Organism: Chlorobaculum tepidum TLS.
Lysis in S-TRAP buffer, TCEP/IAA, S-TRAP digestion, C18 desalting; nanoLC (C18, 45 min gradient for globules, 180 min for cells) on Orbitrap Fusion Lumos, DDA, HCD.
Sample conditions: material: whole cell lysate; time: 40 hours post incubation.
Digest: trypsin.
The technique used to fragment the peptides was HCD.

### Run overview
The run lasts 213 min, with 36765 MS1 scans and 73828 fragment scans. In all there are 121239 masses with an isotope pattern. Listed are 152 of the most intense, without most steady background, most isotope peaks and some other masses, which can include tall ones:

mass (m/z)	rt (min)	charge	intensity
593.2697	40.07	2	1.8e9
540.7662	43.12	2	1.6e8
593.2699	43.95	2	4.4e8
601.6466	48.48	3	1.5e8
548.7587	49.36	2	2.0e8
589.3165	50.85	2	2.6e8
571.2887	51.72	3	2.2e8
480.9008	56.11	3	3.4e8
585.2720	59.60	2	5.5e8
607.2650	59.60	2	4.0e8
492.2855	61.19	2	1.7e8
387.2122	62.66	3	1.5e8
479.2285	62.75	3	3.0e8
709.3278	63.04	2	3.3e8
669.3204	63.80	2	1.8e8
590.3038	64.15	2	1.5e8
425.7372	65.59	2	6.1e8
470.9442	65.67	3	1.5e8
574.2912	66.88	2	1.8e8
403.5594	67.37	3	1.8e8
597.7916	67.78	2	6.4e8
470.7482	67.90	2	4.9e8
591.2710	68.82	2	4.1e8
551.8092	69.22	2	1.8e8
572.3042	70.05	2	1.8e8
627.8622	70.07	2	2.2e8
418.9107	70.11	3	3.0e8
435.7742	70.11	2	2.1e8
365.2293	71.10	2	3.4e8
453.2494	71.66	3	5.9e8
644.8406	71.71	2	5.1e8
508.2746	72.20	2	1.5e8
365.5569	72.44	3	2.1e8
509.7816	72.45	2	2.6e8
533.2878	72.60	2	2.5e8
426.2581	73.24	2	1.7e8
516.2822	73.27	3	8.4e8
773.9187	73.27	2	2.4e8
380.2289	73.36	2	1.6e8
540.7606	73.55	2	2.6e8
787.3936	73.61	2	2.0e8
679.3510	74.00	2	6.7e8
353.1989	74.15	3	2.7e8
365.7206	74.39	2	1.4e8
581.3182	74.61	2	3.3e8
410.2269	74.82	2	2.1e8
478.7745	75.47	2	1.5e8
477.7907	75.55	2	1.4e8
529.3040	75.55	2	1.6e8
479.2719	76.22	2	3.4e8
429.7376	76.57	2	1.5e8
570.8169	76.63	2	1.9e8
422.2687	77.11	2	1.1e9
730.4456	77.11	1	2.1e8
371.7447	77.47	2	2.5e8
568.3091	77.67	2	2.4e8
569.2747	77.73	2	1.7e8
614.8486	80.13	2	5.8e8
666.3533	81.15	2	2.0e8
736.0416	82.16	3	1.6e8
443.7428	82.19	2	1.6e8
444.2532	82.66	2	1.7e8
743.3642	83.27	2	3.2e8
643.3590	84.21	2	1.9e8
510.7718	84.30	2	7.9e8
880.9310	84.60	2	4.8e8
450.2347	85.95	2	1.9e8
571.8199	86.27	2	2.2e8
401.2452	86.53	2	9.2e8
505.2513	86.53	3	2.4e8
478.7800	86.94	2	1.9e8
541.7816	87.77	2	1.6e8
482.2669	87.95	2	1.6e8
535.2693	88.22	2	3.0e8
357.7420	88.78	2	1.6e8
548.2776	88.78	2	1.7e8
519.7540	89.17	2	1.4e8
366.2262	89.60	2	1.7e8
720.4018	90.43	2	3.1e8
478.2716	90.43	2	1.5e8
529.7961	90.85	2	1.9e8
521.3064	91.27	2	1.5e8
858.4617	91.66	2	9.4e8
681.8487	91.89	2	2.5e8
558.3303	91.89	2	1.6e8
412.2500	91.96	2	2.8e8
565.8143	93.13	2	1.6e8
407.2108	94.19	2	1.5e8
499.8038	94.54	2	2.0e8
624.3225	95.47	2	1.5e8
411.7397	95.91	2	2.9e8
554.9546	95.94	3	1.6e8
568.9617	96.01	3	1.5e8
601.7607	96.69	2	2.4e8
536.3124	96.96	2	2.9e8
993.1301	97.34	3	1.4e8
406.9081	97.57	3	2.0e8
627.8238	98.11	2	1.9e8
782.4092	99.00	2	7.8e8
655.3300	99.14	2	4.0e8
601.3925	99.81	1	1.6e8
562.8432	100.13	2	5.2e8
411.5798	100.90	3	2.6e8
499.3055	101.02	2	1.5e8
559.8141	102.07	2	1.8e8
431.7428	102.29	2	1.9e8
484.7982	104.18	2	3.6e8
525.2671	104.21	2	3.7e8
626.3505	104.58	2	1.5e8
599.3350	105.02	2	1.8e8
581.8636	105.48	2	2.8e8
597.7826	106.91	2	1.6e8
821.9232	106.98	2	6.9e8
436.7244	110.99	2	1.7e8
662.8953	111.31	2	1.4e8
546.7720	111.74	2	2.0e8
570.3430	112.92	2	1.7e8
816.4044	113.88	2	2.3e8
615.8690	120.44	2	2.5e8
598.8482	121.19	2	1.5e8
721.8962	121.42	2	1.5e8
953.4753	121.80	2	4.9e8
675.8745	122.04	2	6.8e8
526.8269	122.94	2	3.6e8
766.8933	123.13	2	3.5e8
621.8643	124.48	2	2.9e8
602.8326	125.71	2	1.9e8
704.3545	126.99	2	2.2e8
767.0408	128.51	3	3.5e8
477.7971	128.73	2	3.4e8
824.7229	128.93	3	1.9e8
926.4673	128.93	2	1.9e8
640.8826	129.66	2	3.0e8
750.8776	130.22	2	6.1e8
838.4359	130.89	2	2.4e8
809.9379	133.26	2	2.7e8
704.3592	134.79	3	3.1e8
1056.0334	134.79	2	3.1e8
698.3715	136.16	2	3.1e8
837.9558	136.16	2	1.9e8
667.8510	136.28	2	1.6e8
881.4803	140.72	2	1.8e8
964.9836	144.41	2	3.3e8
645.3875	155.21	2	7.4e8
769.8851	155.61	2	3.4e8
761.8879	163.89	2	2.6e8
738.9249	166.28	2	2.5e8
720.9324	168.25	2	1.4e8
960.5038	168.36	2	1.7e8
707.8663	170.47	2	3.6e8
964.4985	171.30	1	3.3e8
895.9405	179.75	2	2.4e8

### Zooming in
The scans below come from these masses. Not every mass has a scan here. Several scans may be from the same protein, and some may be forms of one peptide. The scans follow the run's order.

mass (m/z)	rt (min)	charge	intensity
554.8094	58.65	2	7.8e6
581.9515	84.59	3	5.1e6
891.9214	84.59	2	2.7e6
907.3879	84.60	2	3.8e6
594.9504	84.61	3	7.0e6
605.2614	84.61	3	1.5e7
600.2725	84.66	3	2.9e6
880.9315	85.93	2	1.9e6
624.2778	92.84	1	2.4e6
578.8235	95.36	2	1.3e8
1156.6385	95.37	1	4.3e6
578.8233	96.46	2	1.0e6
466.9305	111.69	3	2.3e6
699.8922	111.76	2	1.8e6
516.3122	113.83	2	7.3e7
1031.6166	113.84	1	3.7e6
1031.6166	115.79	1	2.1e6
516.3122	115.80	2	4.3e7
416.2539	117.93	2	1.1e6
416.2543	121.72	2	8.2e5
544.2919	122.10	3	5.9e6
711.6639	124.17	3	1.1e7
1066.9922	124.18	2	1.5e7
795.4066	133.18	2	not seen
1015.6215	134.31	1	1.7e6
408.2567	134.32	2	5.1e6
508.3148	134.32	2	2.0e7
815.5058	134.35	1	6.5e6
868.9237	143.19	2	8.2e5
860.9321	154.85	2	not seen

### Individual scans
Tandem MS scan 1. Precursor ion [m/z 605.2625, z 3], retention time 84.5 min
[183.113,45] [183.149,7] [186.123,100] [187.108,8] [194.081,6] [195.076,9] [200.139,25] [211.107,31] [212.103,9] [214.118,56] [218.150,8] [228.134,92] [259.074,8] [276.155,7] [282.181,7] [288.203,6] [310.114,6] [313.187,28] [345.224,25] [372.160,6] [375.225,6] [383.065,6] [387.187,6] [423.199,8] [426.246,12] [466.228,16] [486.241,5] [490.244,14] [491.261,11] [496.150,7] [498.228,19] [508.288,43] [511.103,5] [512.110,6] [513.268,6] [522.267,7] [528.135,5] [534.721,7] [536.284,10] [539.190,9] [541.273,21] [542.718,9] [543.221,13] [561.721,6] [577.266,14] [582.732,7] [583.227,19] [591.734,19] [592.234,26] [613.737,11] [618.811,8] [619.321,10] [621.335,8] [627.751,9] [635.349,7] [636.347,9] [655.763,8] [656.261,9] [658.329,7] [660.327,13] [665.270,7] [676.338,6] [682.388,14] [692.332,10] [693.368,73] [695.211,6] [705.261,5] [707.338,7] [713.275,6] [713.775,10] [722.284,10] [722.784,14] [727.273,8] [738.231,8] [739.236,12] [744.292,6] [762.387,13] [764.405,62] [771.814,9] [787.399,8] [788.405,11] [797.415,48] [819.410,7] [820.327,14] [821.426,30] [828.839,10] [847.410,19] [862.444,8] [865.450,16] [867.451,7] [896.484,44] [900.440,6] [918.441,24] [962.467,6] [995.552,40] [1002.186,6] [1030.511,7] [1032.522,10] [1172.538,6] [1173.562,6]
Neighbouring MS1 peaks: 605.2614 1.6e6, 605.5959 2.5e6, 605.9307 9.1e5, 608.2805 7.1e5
Annotated peaks: 200.14 a2 | 211.11 b2-NH3 | 228.13 b2 | 288.20 y2 | 345.22 y3 | 491.26 y4-NH3 | 508.29 y4 | 511.10 internal NVD[Cation:Fe]E | 619.32 y5-NH3 | 636.35 y5 | 676.34 y6-NH3 | 693.37 y6 | 738.23 b6 | 744.29 y13++ | 764.41 y7 | 865.45 y8 | 962.47 y9-NH3 | 1173.56 y11-NH3
Rank 1: LNVDENPNTAGQYGIR + an iron(III) ion in place of three protons (+52.911 Da) (site open)
Estimated probability: 90%

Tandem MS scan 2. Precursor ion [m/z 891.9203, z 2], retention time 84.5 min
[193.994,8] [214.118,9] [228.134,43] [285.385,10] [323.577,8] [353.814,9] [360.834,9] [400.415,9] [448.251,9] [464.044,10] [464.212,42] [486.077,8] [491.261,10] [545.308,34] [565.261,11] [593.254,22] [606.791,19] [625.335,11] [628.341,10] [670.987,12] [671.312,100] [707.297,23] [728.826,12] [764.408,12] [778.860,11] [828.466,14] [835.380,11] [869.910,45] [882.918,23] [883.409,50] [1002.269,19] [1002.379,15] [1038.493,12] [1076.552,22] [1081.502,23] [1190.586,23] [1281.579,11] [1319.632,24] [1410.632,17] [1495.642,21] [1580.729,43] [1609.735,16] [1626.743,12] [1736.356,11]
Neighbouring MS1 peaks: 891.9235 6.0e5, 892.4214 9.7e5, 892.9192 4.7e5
Relative to scan 1, this peptide measures about 30.94 Da lighter. Shared peaks include that scan's b2 and y7. Shifted by that mass, divided by the ion's charge: scan 1's b6 to 707.30, y13++ to 728.83.
Annotated peaks: 228.13 b2 | 464.21 b4 | 491.26 y4-NH3 | 565.26 a5 | 593.25 b5 | 707.30 b6 | 728.83 y13++ | 764.41 y7 | 835.38 y15++ | 882.92 precursor-H2O++ | 883.41 precursor-NH3++ | 1076.55 y10 | 1190.59 y11 | 1319.63 y12 | 1495.64 b14
Rank 1: LNVDENPNTAGQYGIR with a sodium ion in place of a proton (+21.982 Da) (unlocalised)
Estimated probability: 90%

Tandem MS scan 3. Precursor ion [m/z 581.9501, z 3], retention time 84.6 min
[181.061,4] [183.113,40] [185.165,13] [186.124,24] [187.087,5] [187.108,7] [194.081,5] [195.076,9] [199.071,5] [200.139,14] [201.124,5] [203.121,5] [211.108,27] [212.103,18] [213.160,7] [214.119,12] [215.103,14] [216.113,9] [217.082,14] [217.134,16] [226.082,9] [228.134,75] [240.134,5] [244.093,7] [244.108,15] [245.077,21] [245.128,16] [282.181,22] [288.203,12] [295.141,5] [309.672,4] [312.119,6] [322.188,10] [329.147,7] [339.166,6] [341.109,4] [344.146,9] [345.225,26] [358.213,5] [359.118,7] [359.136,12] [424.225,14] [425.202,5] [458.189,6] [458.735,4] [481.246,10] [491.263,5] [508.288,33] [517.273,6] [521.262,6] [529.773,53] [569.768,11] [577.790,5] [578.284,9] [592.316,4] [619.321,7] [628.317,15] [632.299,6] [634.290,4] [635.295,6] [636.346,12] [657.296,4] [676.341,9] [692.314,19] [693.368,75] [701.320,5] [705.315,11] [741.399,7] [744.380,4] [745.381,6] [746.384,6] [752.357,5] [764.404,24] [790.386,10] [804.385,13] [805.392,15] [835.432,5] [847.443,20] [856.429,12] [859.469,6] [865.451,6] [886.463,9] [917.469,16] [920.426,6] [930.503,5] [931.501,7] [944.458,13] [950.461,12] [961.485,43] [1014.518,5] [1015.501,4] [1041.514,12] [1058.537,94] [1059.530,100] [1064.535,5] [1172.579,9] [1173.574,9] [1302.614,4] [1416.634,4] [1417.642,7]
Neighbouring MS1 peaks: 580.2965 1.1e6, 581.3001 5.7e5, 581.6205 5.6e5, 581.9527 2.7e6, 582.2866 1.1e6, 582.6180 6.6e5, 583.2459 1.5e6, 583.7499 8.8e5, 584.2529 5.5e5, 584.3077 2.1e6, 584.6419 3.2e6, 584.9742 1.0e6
Compared with scan 1, this peptide measures about 69.94 Da lighter. Shared peaks include scan 1's b2, y2, y3, y4, y5, y6, y7 and y8.
Annotated peaks: 200.14 a2 | 211.11 b2-NH3 | 228.13 b2 | 288.20 y2 | 329.15 internal NVD | 341.11 internal DEN-H2O | 344.15 internal VDE | 345.23 y3 | 359.12 internal DEN | 425.20 b4-NH3 | 458.19 internal NVDE | 491.26 y4-NH3 | 508.29 y4 | 521.26 y10-H2O++ | 578.28 y11-H2O++ | 619.32 y5-NH3 | 636.35 y5 | 676.34 y6-NH3 | 693.37 y6 | 764.40 y7 | 847.44 y8-H2O | 865.45 y8 | 944.46 y9-H2O | 1041.51 y10-H2O | 1059.53 y10 | 1173.57 y11 | 1302.61 y12 | 1417.64 y13
Rank 1: LNVDENPN[Ammonia-loss]TAGQYGIR
Estimated probability: 65%

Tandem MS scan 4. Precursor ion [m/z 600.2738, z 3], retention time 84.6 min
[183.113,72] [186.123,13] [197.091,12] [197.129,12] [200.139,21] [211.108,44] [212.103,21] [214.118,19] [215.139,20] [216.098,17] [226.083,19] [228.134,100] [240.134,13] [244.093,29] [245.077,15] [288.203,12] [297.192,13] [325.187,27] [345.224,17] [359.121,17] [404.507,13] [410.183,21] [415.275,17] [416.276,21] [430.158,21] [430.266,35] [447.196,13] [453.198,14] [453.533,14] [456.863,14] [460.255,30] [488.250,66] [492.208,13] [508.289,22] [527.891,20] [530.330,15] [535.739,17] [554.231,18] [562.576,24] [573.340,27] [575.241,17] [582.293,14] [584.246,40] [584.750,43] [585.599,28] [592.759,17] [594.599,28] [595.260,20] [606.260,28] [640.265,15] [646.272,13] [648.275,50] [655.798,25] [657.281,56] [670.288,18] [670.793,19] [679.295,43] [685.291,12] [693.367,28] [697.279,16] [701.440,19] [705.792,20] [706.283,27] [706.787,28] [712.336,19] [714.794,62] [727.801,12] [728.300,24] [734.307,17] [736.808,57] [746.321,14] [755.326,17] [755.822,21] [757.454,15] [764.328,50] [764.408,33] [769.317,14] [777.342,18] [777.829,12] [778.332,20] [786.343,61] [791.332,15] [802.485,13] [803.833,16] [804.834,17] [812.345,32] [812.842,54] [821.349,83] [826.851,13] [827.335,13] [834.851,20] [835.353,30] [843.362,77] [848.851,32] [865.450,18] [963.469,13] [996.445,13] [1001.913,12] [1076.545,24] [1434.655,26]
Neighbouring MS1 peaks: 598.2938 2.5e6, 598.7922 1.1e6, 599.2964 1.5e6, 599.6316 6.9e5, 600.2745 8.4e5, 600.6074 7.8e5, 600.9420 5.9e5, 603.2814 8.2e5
Against scan 1, this peptide measures about 14.97 Da lighter. Recurring here: scan 1's b2, y2, y3, y4, y6, y7 and y8. Shifted by that mass, divided by the ion's charge: scan 1's y13++ to 736.81.
Annotated peaks: 200.14 a2 | 211.11 b2-NH3 | 228.13 b2 | 288.20 y2 | 345.22 y3 | 508.29 y4 | 562.58 y15+++ | 594.60 precursor-NH3+++ | 670.29 y12-H2O++ | 670.79 y12-H2O++ isotope | 679.30 y12++ | 693.37 y6 | 727.80 y13-H2O++ | 728.30 y13-NH3++ | 736.81 y13++ | 764.41 y7 | 777.34 y14-H2O++ | 777.83 y14-NH3++ | 778.33 y14-NH3++ isotope | 786.34 y14++ | 834.85 y15-NH3++ | 835.35 y15-NH3++ isotope | 843.36 y15++ | 865.45 y8 | 1076.55 y10
Rank 1: LNVDENPNTAGQYGIR + a calcium ion in place of two protons (+37.947 Da) (site open)
Estimated probability: 90%

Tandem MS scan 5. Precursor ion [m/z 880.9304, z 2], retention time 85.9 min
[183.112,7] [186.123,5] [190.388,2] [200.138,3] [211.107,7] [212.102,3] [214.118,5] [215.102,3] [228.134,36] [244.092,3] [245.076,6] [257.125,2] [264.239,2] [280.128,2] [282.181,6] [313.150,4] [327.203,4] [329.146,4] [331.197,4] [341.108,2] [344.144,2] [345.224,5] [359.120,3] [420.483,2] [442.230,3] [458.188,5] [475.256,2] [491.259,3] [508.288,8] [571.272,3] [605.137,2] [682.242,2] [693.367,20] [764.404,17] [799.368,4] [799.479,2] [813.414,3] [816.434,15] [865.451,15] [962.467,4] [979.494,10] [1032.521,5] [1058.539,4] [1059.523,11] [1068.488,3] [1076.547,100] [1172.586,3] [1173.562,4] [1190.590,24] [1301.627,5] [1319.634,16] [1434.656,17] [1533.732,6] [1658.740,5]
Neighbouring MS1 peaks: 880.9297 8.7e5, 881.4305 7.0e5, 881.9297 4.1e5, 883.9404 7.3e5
Relative to scan 2, the neutral mass is about 21.98 Da lighter. Recurring here: scan 2's b2, y7, y10, y11 and y12. Shifted by that mass: scan 2's b4 to 442.23, b5 to 571.27.
Annotated peaks: 186.12 internal NV-CO | 200.14 a2 | 211.11 b2-NH3 | 212.10 internal NP | 214.12 internal NV | 215.10 internal VD | 228.13 b2 | 244.09 internal EN | 245.08 internal DE | 257.13 internal AGQ | 313.15 internal PNT | 327.20 b3 | 329.15 internal NVD | 341.11 internal DEN-H2O | 344.14 internal VDE | 345.22 y3 | 359.12 internal DEN | 442.23 b4 | 458.19 internal NVDE | 491.26 y4-NH3 | 508.29 y4 | 571.27 b5 | 693.37 y6 | 764.40 y7 | 865.45 y8 | 962.47 y9-NH3 | 979.49 y9 | 1058.54 y10-H2O | 1059.52 y10-NH3 | 1068.49 b10 | 1076.55 y10 | 1172.59 y11-H2O | 1173.56 y11-NH3 | 1190.59 y11 | 1301.63 y12-H2O | 1319.63 y12 | 1434.66 y13 | 1533.73 y14
Rank 1: LNVDENPNTAGQYGIR
Estimated probability: 99%

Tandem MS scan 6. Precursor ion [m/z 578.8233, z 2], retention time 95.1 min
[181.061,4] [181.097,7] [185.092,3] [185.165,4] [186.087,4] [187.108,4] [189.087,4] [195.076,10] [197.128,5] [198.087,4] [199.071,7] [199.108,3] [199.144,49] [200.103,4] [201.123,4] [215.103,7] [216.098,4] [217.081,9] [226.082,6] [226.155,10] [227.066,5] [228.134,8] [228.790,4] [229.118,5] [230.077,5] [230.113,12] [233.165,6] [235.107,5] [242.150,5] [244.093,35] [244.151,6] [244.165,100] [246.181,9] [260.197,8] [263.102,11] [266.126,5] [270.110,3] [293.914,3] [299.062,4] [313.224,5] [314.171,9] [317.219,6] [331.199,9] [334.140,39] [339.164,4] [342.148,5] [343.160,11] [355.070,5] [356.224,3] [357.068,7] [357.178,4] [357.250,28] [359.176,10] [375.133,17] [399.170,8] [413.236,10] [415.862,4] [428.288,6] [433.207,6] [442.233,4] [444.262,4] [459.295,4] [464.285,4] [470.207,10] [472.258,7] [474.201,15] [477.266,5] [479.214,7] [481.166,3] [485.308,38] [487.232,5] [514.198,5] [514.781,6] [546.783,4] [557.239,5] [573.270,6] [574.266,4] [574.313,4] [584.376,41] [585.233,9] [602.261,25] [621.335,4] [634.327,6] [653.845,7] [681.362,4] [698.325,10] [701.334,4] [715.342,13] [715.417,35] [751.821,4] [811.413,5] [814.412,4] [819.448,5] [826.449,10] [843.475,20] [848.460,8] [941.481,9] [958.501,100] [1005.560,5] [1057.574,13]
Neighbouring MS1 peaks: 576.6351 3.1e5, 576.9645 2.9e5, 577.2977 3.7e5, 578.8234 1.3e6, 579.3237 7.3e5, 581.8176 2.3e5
Annotated peaks: 187.11 internal VD-CO | 199.14 b2 | 215.10 internal VD | 216.10 internal DQ-CO | 226.16 y2-H2O | 228.13 internal VGA | 242.15 internal GAL | 244.09 internal DQ | 244.17 y2 | 314.17 b3 | 343.16 internal VDQ | 357.25 y3 | 359.18 internal QMV | 375.13 internal DQM | 428.29 y4 | 442.23 b4 | 474.20 internal VDQM | 485.31 y5 | 573.27 b5 | 584.38 y6 | 715.42 y7 | 826.45 y8-NH3 | 843.48 y8 | 941.48 y9-NH3 | 958.50 y9 | 1057.57 y10
Rank 1: VVDQMVGALPK
Estimated probability: 99%

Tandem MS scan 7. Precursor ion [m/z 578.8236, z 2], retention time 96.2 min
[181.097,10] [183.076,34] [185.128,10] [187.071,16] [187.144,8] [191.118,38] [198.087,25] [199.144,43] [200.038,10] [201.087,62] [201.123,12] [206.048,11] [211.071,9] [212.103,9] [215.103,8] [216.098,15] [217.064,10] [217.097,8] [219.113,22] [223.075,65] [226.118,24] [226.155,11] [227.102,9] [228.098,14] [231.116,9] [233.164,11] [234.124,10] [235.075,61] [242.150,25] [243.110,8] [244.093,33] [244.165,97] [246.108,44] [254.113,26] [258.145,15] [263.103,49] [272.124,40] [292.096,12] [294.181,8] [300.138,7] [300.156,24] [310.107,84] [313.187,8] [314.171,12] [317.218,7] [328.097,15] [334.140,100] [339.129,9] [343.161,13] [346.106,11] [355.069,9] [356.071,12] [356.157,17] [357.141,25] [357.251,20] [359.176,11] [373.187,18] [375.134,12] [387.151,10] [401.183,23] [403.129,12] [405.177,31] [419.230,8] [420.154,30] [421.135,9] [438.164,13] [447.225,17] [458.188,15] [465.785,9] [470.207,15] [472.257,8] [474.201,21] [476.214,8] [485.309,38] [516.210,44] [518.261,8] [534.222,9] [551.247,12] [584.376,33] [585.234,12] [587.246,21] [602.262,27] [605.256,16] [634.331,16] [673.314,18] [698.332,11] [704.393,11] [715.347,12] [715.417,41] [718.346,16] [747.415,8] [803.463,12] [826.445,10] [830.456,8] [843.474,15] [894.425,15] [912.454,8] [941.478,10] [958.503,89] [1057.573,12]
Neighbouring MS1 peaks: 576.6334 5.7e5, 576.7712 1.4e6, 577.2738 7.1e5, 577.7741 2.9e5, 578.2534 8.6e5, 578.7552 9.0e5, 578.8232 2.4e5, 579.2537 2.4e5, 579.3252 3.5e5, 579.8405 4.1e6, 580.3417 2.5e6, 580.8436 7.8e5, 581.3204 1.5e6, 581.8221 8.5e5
Same precursor as scan 6. The peaks in common include scan 6's y2, y3, y5, y6, y7, y8, y9 and y10.
Annotated peaks: 199.14 b2 | 226.16 y2-H2O | 244.17 y2 | 314.17 b3 | 357.25 y3 | 485.31 y5 | 584.38 y6 | 715.42 y7 | 826.45 y8-NH3 | 843.47 y8 | 941.48 y9-NH3 | 958.50 y9 | 1057.57 y10
Rank 1: VVDQMVGALPK
Estimated probability: 99%
Likely co-fragmented peptide: EAAFDALQSM[Oxidation]G/2 at m/z 578.25, with 201.09 b2 | 223.08 y2 | 272.12 b3 | 310.11 y3 | 438.16 y4 | 534.22 b5 | 551.25 y5 | 605.26 b6 | 718.35 b7

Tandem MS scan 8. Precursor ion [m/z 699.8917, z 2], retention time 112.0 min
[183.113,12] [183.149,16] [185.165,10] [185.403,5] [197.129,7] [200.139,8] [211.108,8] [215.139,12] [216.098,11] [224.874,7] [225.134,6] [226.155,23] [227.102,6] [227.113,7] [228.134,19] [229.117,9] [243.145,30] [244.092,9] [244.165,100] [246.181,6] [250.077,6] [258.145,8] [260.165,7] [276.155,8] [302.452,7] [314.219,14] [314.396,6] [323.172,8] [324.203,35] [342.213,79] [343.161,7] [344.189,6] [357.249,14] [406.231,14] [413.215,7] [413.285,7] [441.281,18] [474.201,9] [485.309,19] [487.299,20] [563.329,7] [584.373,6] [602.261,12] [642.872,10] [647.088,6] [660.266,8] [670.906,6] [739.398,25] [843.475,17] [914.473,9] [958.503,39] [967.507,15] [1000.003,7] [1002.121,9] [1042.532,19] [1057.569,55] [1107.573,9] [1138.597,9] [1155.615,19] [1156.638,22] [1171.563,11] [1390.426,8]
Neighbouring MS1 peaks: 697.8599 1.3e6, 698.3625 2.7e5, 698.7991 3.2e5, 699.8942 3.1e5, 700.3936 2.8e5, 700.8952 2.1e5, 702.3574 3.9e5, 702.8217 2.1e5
Against scan 7, this peptide measures about 242.14 Da heavier. Shared peaks include scan 7's y2, y3, y5, y6, y8, y9 and y10. Shifted by that mass: scan 7's b2 to 441.28 (b5 here).
Annotated peaks: 216.10 internal DQ-CO | 225.13 b3-H2O | 226.16 y2-H2O | 228.13 internal VGA | 243.15 b3 | 244.09 internal DQ | 244.17 y2 | 314.22 a4 | 324.20 b4-H2O | 342.21 b4 | 343.16 internal VDQ | 357.25 y3 | 413.29 a5 | 441.28 b5 | 474.20 internal VDQM | 485.31 y5 | 584.37 y6 | 642.87 y12++ | 843.48 y8 | 914.47 b9 | 958.50 y9 | 1042.53 b11 | 1057.57 y10 | 1138.60 b12-NH3 | 1155.62 b12 | 1156.64 y11
Rank 1: GGKVVDQMVGALPK
Estimated probability: 99%

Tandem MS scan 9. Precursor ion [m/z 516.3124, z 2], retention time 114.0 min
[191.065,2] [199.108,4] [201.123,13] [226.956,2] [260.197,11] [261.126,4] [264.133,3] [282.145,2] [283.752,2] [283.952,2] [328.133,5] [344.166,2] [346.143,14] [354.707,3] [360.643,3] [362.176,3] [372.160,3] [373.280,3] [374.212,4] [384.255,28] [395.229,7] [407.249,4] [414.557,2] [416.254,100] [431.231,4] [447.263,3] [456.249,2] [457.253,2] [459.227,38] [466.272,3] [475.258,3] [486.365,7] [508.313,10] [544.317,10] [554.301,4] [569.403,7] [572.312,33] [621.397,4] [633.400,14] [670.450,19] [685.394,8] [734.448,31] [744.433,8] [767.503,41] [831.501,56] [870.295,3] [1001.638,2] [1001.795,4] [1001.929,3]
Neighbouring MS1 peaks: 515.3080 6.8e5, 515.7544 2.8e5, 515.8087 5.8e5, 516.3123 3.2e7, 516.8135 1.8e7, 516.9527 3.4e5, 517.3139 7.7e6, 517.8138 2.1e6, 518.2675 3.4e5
Annotated peaks: 199.11 internal PT | 201.12 b2 | 260.20 y2 | 261.13 internal M[Oxidation]L | 328.13 internal PTM[Oxidation]-H2O | 344.17 internal TM[Oxidation]L-H2O | 346.14 internal PTM[Oxidation] | 362.18 internal TM[Oxidation]L | 373.28 y3 | 374.21 internal M[Oxidation]LI | 384.26 y7-CH4SO++ | 407.25 y7-H2O++ | 416.25 y7++ | 459.23 internal IPTM[Oxidation] | 475.26 internal TM[Oxidation]LI | 486.37 y4 | 569.40 y5-CH4SO | 572.31 internal PTM[Oxidation]LI | 633.40 y5 | 670.45 y6-CH4SO | 685.39 internal PTM[Oxidation]LII | 734.45 y6 | 767.50 y7-CH4SO | 831.50 y7
Rank 1: SIPTM[Oxidation]LIIK
Estimated probability: 99%

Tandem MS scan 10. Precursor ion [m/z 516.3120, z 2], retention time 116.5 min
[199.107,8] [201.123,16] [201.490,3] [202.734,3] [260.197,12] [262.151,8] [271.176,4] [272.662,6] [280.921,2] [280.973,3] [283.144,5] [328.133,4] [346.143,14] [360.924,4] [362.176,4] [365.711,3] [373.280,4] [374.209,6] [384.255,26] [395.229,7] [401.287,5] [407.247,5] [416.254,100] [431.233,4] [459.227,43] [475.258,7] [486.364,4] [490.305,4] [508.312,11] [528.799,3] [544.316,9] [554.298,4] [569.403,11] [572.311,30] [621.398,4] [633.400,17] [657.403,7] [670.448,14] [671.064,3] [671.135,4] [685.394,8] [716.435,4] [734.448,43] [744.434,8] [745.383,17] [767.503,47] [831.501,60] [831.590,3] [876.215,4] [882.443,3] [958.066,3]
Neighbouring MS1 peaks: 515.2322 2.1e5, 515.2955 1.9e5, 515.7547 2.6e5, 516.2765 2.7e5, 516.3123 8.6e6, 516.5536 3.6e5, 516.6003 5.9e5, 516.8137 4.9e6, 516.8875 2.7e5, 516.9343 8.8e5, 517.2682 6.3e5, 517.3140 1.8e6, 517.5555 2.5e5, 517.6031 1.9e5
The same precursor as scan 9, but 3 min later. The peaks in common include that scan's b2, y2, y3, y4, y5, y6, y7 and y7++.
Annotated peaks: 199.11 internal PT | 201.12 b2 | 260.20 y2 | 328.13 internal PTM[Oxidation]-H2O | 346.14 internal PTM[Oxidation] | 362.18 internal TM[Oxidation]L | 373.28 y3 | 374.21 internal M[Oxidation]LI | 384.26 y7-CH4SO++ | 407.25 y7-H2O++ | 416.25 y7++ | 459.23 internal IPTM[Oxidation] | 475.26 internal TM[Oxidation]LI | 486.36 y4 | 569.40 y5-CH4SO | 572.31 internal PTM[Oxidation]LI | 633.40 y5 | 670.45 y6-CH4SO | 685.39 internal PTM[Oxidation]LII | 716.44 y6-H2O | 734.45 y6 | 767.50 y7-CH4SO | 831.50 y7
Rank 1: SIPTM[Oxidation]LIIK
Estimated probability: 99%

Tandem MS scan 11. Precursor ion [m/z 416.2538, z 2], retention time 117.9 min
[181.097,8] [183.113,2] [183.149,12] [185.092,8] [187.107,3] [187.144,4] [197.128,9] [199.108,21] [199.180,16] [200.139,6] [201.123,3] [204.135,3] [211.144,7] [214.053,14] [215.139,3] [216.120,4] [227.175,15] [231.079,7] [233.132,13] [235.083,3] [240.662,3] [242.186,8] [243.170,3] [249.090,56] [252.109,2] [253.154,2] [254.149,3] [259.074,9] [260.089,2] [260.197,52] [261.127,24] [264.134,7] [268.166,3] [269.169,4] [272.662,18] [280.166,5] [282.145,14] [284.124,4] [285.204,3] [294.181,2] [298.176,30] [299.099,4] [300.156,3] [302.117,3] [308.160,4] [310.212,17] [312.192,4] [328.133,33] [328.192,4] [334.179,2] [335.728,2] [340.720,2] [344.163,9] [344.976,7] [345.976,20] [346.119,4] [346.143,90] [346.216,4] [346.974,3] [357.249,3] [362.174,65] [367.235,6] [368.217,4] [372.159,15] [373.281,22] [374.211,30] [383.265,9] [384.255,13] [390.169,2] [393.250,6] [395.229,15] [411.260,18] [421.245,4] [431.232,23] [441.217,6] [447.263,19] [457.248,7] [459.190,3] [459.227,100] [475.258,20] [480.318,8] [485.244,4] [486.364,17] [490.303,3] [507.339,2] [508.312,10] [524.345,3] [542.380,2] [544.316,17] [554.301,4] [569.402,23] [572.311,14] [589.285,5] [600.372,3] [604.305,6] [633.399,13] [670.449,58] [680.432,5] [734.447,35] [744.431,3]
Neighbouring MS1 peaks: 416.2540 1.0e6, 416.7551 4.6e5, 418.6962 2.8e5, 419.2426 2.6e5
Compared with scan 10, the neutral mass is about 200.12 Da lighter. Shared peaks include that scan's y2, y3, y4, y5 and y6.
Annotated peaks: 181.10 b2-H2O | 199.11 b2 | 242.19 y2-H2O | 243.17 y2-NH3 | 260.20 y2 | 282.15 b3-CH4SO | 328.13 b3-H2O | 344.16 internal TM[Oxidation]L-H2O | 346.14 b3 | 362.17 internal TM[Oxidation]L | 373.28 y3 | 374.21 internal M[Oxidation]LI | 384.26 precursor-CH4SO++ | 395.23 b4-CH4SO | 431.23 a4 | 441.22 b4-H2O | 459.23 b4 | 475.26 internal TM[Oxidation]LI | 486.36 y4 | 508.31 b5-CH4SO | 544.32 a5 | 554.30 b5-H2O | 569.40 y5-CH4SO | 572.31 b5 | 633.40 y5 | 670.45 y6-CH4SO | 734.45 y6
Rank 1: PTM[Oxidation]LIIK
Estimated probability: 98%

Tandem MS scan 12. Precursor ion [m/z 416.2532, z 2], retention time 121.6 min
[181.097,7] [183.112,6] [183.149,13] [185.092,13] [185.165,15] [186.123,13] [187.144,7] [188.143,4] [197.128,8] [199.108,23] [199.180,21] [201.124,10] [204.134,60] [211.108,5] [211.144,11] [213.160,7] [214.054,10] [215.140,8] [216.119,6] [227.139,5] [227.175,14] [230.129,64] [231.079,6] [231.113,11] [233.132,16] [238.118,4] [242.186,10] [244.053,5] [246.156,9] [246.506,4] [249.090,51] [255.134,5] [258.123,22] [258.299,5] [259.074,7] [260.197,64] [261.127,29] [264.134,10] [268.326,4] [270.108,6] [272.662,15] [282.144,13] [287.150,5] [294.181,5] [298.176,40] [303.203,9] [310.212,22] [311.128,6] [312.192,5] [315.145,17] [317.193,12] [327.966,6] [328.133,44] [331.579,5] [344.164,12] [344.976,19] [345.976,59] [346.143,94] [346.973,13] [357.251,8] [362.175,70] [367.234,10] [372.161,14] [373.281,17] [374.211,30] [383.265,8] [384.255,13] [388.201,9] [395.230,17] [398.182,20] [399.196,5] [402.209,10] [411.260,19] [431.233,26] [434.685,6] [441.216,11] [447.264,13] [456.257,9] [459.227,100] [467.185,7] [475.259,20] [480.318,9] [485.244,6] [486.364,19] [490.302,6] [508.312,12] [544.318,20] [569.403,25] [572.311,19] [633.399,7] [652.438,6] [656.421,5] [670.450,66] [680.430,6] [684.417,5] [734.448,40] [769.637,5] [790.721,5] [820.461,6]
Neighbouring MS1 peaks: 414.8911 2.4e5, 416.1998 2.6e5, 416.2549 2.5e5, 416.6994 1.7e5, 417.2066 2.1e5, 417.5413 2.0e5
The same precursor as scan 11, but 4 min later. The peaks in common include that scan's b3, b4, b5, y2, y3, y4, y5 and y6.
Annotated peaks: 181.10 b2-H2O | 199.11 b2 | 242.19 y2-H2O | 260.20 y2 | 282.14 b3-CH4SO | 328.13 b3-H2O | 344.16 internal TM[Oxidation]L-H2O | 346.14 b3 | 362.18 internal TM[Oxidation]L | 373.28 y3 | 374.21 internal M[Oxidation]LI | 384.26 precursor-CH4SO++ | 395.23 b4-CH4SO | 431.23 a4 | 441.22 b4-H2O | 459.23 b4 | 475.26 internal TM[Oxidation]LI | 486.36 y4 | 508.31 b5-CH4SO | 544.32 a5 | 569.40 y5-CH4SO | 572.31 b5 | 633.40 y5 | 670.45 y6-CH4SO | 734.45 y6
Rank 1: PTM[Oxidation]LIIK
Estimated probability: 99%

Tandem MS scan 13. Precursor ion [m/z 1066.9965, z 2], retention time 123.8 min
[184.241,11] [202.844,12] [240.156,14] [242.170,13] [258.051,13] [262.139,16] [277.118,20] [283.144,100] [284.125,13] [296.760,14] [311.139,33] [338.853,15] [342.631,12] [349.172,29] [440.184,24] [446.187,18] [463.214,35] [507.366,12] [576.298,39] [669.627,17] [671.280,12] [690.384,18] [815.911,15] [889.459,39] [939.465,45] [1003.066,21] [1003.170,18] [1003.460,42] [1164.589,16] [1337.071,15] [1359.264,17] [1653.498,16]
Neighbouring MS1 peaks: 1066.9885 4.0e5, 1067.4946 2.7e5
Annotated peaks: 262.14 y2 | 277.12 internal FE | 283.14 a2 | 311.14 b2 | 349.17 y3 | 440.18 b3 | 446.19 y4-NH3 | 463.21 y4 | 576.30 y5 | 889.46 y8 | 1164.59 y10
Rank 1: YFEATDQNFQAEILNSDK
Estimated probability: 90%

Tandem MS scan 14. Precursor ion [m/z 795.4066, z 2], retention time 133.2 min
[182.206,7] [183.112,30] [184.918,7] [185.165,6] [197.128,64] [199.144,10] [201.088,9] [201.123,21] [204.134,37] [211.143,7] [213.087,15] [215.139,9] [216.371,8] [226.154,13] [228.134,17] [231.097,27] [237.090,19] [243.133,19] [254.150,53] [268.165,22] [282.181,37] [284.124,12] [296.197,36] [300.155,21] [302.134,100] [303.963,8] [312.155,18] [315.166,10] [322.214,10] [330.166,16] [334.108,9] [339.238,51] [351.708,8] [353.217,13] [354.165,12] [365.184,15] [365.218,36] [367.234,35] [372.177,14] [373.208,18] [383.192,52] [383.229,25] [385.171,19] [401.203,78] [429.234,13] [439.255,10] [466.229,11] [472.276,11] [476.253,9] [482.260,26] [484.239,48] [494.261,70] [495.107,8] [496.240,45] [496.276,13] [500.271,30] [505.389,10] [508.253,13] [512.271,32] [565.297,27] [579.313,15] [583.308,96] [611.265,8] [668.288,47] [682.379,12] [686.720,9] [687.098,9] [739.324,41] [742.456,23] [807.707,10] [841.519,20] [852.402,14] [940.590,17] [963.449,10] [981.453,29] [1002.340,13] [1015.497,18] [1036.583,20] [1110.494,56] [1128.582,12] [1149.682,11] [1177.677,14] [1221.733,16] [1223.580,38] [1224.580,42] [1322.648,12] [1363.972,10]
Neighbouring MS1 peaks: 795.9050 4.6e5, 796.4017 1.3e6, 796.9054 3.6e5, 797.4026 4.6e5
Annotated peaks: 204.13 y2 | 268.17 b3 | 315.17 y3-H2O | 339.24 a4 | 367.23 b4 | 496.24 y4 | 611.27 y5 | 668.29 y6 | 739.32 y7 | 852.40 y8 | 963.45 y9-H2O | 981.45 y9 | 1110.49 y10 | 1223.58 y11 | 1224.58 y11 isotope | 1322.65 y12
Rank 1: LGPVIEELAGDYEGK
Estimated probability: 99%

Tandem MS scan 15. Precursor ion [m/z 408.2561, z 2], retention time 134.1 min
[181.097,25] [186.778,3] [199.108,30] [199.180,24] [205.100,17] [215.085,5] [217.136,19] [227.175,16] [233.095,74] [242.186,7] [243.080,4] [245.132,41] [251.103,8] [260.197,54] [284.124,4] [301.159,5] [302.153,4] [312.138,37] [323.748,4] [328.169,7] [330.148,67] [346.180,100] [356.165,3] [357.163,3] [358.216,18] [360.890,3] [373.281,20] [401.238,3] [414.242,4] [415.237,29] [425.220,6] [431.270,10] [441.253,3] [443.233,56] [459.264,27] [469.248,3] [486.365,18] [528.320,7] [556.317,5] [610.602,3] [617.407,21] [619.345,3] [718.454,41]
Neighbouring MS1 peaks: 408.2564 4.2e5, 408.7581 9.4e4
Against scan 12, the neutral mass is about 15.99 Da lighter. Recurring here: scan 12's b2, y2, y3 and y4. Moved by the same mass: that scan's b3 to 330.15, b4 to 443.23, b5 to 556.32, y5 to 617.41, y6 to 718.45.
Annotated peaks: 181.10 b2-H2O | 199.11 b2 | 199.18 internal LI-CO | 205.10 internal TM-CO | 215.09 internal TM-H2O | 217.14 internal ML-CO | 227.18 internal LI | 233.10 internal TM | 242.19 y2-H2O | 245.13 internal ML | 260.20 y2 | 302.15 a3 | 312.14 b3-H2O | 328.17 internal TML-H2O | 330.15 b3 | 346.18 internal TML | 358.22 internal MLI | 373.28 y3 | 415.24 a4 | 425.22 b4-H2O | 443.23 b4 | 459.26 internal TMLI | 486.37 y4 | 528.32 a5 | 556.32 b5 | 617.41 y5 | 718.45 y6
Rank 1: PTMLIIK
Estimated probability: 99%

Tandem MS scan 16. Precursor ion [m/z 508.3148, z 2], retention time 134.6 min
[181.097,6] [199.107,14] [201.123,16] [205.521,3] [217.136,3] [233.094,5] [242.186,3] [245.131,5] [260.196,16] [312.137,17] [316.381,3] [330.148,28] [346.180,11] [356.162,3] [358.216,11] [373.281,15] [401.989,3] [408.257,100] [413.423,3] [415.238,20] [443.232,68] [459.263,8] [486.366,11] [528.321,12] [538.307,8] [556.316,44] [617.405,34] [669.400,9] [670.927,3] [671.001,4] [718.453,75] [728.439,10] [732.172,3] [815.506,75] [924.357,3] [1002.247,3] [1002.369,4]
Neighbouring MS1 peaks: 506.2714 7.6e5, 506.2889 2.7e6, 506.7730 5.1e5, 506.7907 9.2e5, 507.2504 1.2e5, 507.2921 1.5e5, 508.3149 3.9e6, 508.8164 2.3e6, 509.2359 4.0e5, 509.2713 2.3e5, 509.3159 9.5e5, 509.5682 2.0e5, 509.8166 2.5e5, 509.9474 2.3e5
Against scan 10, the neutral mass is about 15.99 Da lighter. The peaks in common include that scan's b2, y2, y3 and y4. Moved by the same mass, divided by the ion's charge: scan 10's y5 to 617.41, y6 to 718.45, y7 to 815.51, y7++ to 408.26.
Annotated peaks: 181.10 internal PT-H2O | 199.11 internal PT | 201.12 b2 | 217.14 internal ML-CO | 233.09 internal TM | 242.19 y2-H2O | 245.13 internal ML | 260.20 y2 | 312.14 internal PTM-H2O | 330.15 internal PTM | 346.18 internal TML | 358.22 internal MLI | 373.28 y3 | 408.26 y7++ | 443.23 internal IPTM | 459.26 internal TMLI | 486.37 y4 | 556.32 internal PTMLI | 617.41 y5 | 669.40 internal PTMLII | 718.45 y6 | 815.51 y7
Rank 1: SIPTMLIIK
Estimated probability: 99%

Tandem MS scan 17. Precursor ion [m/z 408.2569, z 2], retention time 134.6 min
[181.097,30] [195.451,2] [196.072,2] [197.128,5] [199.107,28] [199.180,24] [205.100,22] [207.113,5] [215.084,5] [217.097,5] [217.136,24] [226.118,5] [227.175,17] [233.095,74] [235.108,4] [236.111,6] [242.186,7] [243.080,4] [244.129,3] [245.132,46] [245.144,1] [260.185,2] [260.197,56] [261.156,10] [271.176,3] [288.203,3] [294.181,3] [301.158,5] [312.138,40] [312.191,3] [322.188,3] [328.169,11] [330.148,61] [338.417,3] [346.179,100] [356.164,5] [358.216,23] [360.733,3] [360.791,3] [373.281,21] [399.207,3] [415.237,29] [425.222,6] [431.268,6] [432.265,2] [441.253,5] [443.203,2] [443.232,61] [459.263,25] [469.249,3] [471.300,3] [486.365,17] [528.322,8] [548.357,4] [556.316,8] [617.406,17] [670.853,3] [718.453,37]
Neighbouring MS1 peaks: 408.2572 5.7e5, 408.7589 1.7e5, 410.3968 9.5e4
Same precursor as scan 15. Shared peaks include that scan's b3, b4, b5, y2, y3, y4, y5 and y6.
Annotated peaks: 181.10 b2-H2O | 199.11 b2 | 199.18 internal LI-CO | 205.10 internal TM-CO | 215.08 internal TM-H2O | 217.14 internal ML-CO | 227.18 internal LI | 233.10 internal TM | 242.19 y2-H2O | 245.13 internal ML | 260.20 y2 | 312.14 b3-H2O | 328.17 internal TML-H2O | 330.15 b3 | 346.18 internal TML | 358.22 internal MLI | 373.28 y3 | 415.24 a4 | 425.22 b4-H2O | 443.23 b4 | 459.26 internal TMLI | 471.30 internal MLII | 486.37 y4 | 528.32 a5 | 556.32 b5 | 617.41 y5 | 718.45 y6
Rank 1: PTMLIIK
Estimated probability: 98%

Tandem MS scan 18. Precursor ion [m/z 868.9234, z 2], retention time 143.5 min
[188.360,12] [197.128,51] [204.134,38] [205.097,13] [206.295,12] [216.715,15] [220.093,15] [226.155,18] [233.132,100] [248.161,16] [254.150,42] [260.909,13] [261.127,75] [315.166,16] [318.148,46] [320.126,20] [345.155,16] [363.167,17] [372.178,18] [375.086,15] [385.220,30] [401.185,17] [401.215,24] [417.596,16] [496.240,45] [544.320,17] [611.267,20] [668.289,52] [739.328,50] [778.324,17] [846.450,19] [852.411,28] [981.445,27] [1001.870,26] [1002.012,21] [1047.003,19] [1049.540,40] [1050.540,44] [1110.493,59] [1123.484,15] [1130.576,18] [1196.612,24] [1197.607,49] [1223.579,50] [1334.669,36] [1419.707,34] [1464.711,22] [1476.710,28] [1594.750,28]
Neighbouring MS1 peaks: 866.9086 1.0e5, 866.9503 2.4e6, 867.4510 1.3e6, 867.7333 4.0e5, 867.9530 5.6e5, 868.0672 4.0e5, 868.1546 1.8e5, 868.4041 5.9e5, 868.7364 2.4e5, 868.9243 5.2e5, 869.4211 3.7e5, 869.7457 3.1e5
Relative to scan 14, this peptide measures about 147.03 Da heavier. Recurring here: that scan's y4, y5, y6, y7, y8, y9, y10 and y11.
Annotated peaks: 197.13 b2-CH4SO | 204.13 y2 | 233.13 a2 | 254.15 b3-CH4SO | 261.13 b2 | 315.17 y3-H2O | 318.15 b3 | 372.18 internal IEE | 496.24 y4 | 611.27 y5 | 668.29 y6 | 739.33 y7 | 852.41 y8 | 981.45 y9 | 1110.49 y10 | 1223.58 y11 | 1419.71 y13 | 1476.71 y14
Rank 1: M[Oxidation]LGPVIEELAGDYEGK
Estimated probability: 99%

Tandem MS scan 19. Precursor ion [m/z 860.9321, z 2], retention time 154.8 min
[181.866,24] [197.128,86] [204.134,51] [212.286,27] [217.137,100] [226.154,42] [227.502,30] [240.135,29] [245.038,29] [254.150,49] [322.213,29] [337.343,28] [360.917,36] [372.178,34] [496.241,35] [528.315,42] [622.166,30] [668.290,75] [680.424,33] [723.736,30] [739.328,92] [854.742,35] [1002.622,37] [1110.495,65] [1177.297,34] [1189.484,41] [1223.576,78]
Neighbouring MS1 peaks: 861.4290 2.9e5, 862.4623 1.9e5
Relative to scan 18, this peptide measures about 15.98 Da lighter. The peaks in common include that scan's y2, y4, y6, y7, y10 and y11.
Annotated peaks: 197.13 internal PV | 204.13 y2 | 217.14 a2 | 254.15 internal GPV | 372.18 internal IEE | 496.24 y4 | 668.29 y6 | 739.33 y7 | 1110.50 y10 | 1223.58 y11
Rank 1: MLGPVIEELAGDYEGK
Estimated probability: 90%

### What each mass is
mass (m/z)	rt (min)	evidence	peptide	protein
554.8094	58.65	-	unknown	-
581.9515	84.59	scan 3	LNVDENPN[Ammonia-loss]TAGQYGIR (uncertain)	trx2, if the peptide is right
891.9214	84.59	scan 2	LNVDENPNTAGQYGIR + a sodium ion in place of a proton (+21.982 Da) (site open)	trx2
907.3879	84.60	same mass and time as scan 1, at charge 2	LNVDENPNTAGQYGIR with an iron(III) ion in place of three protons (+52.911 Da) (unlocalised)	trx2
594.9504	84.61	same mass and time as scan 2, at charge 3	LNVDENPNTAGQYGIR plus a sodium ion in place of a proton (+21.982 Da), site not determined	trx2
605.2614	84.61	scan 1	LNVDENPNTAGQYGIR with an iron(III) ion in place of three protons (+52.911 Da); the site is not settled	trx2
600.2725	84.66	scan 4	LNVDENPNTAGQYGIR plus a calcium ion in place of two protons (+37.947 Da), site not determined	trx2
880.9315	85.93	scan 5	LNVDENPNTAGQYGIR	trx2
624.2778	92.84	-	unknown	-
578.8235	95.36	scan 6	VVDQMVGALPK	trx2
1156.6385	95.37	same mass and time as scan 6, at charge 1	VVDQMVGALPK	trx2
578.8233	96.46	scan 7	VVDQMVGALPK	trx2
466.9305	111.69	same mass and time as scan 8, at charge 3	GGKVVDQMVGALPK	trx2
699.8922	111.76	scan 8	GGKVVDQMVGALPK	trx2
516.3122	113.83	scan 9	SIPTM[Oxidation]LIIK	trx2
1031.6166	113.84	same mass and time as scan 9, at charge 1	SIPTM[Oxidation]LIIK	trx2
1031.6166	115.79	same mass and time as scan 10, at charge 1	SIPTM[Oxidation]LIIK	trx2
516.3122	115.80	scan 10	SIPTM[Oxidation]LIIK	trx2
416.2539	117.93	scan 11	PTM[Oxidation]LIIK	trx2
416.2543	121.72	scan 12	PTM[Oxidation]LIIK	trx2
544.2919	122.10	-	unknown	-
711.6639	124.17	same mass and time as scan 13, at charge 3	YFEATDQNFQAEILNSDK	trx2
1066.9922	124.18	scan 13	YFEATDQNFQAEILNSDK	trx2
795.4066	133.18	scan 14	LGPVIEELAGDYEGK	trx2
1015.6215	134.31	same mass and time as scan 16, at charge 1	SIPTMLIIK	trx2
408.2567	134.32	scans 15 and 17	PTMLIIK	trx2
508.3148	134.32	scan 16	SIPTMLIIK	trx2
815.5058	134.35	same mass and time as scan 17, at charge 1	PTMLIIK	trx2
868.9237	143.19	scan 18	M[Oxidation]LGPVIEELAGDYEGK	trx2
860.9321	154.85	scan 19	MLGPVIEELAGDYEGK	trx2

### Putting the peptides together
- Scans 1, 2, 4, 5, 6, 7, 8, 9, 10, 11, 12, 13, 14, 15, 16, 17, 18 and 19: 8 peptides of Thioredoxin 2 (trx2, Q8KE49). These scans cover residues 5-22, 38-53 and 59-97 of its 109 residues. Scan 3 may belong here too.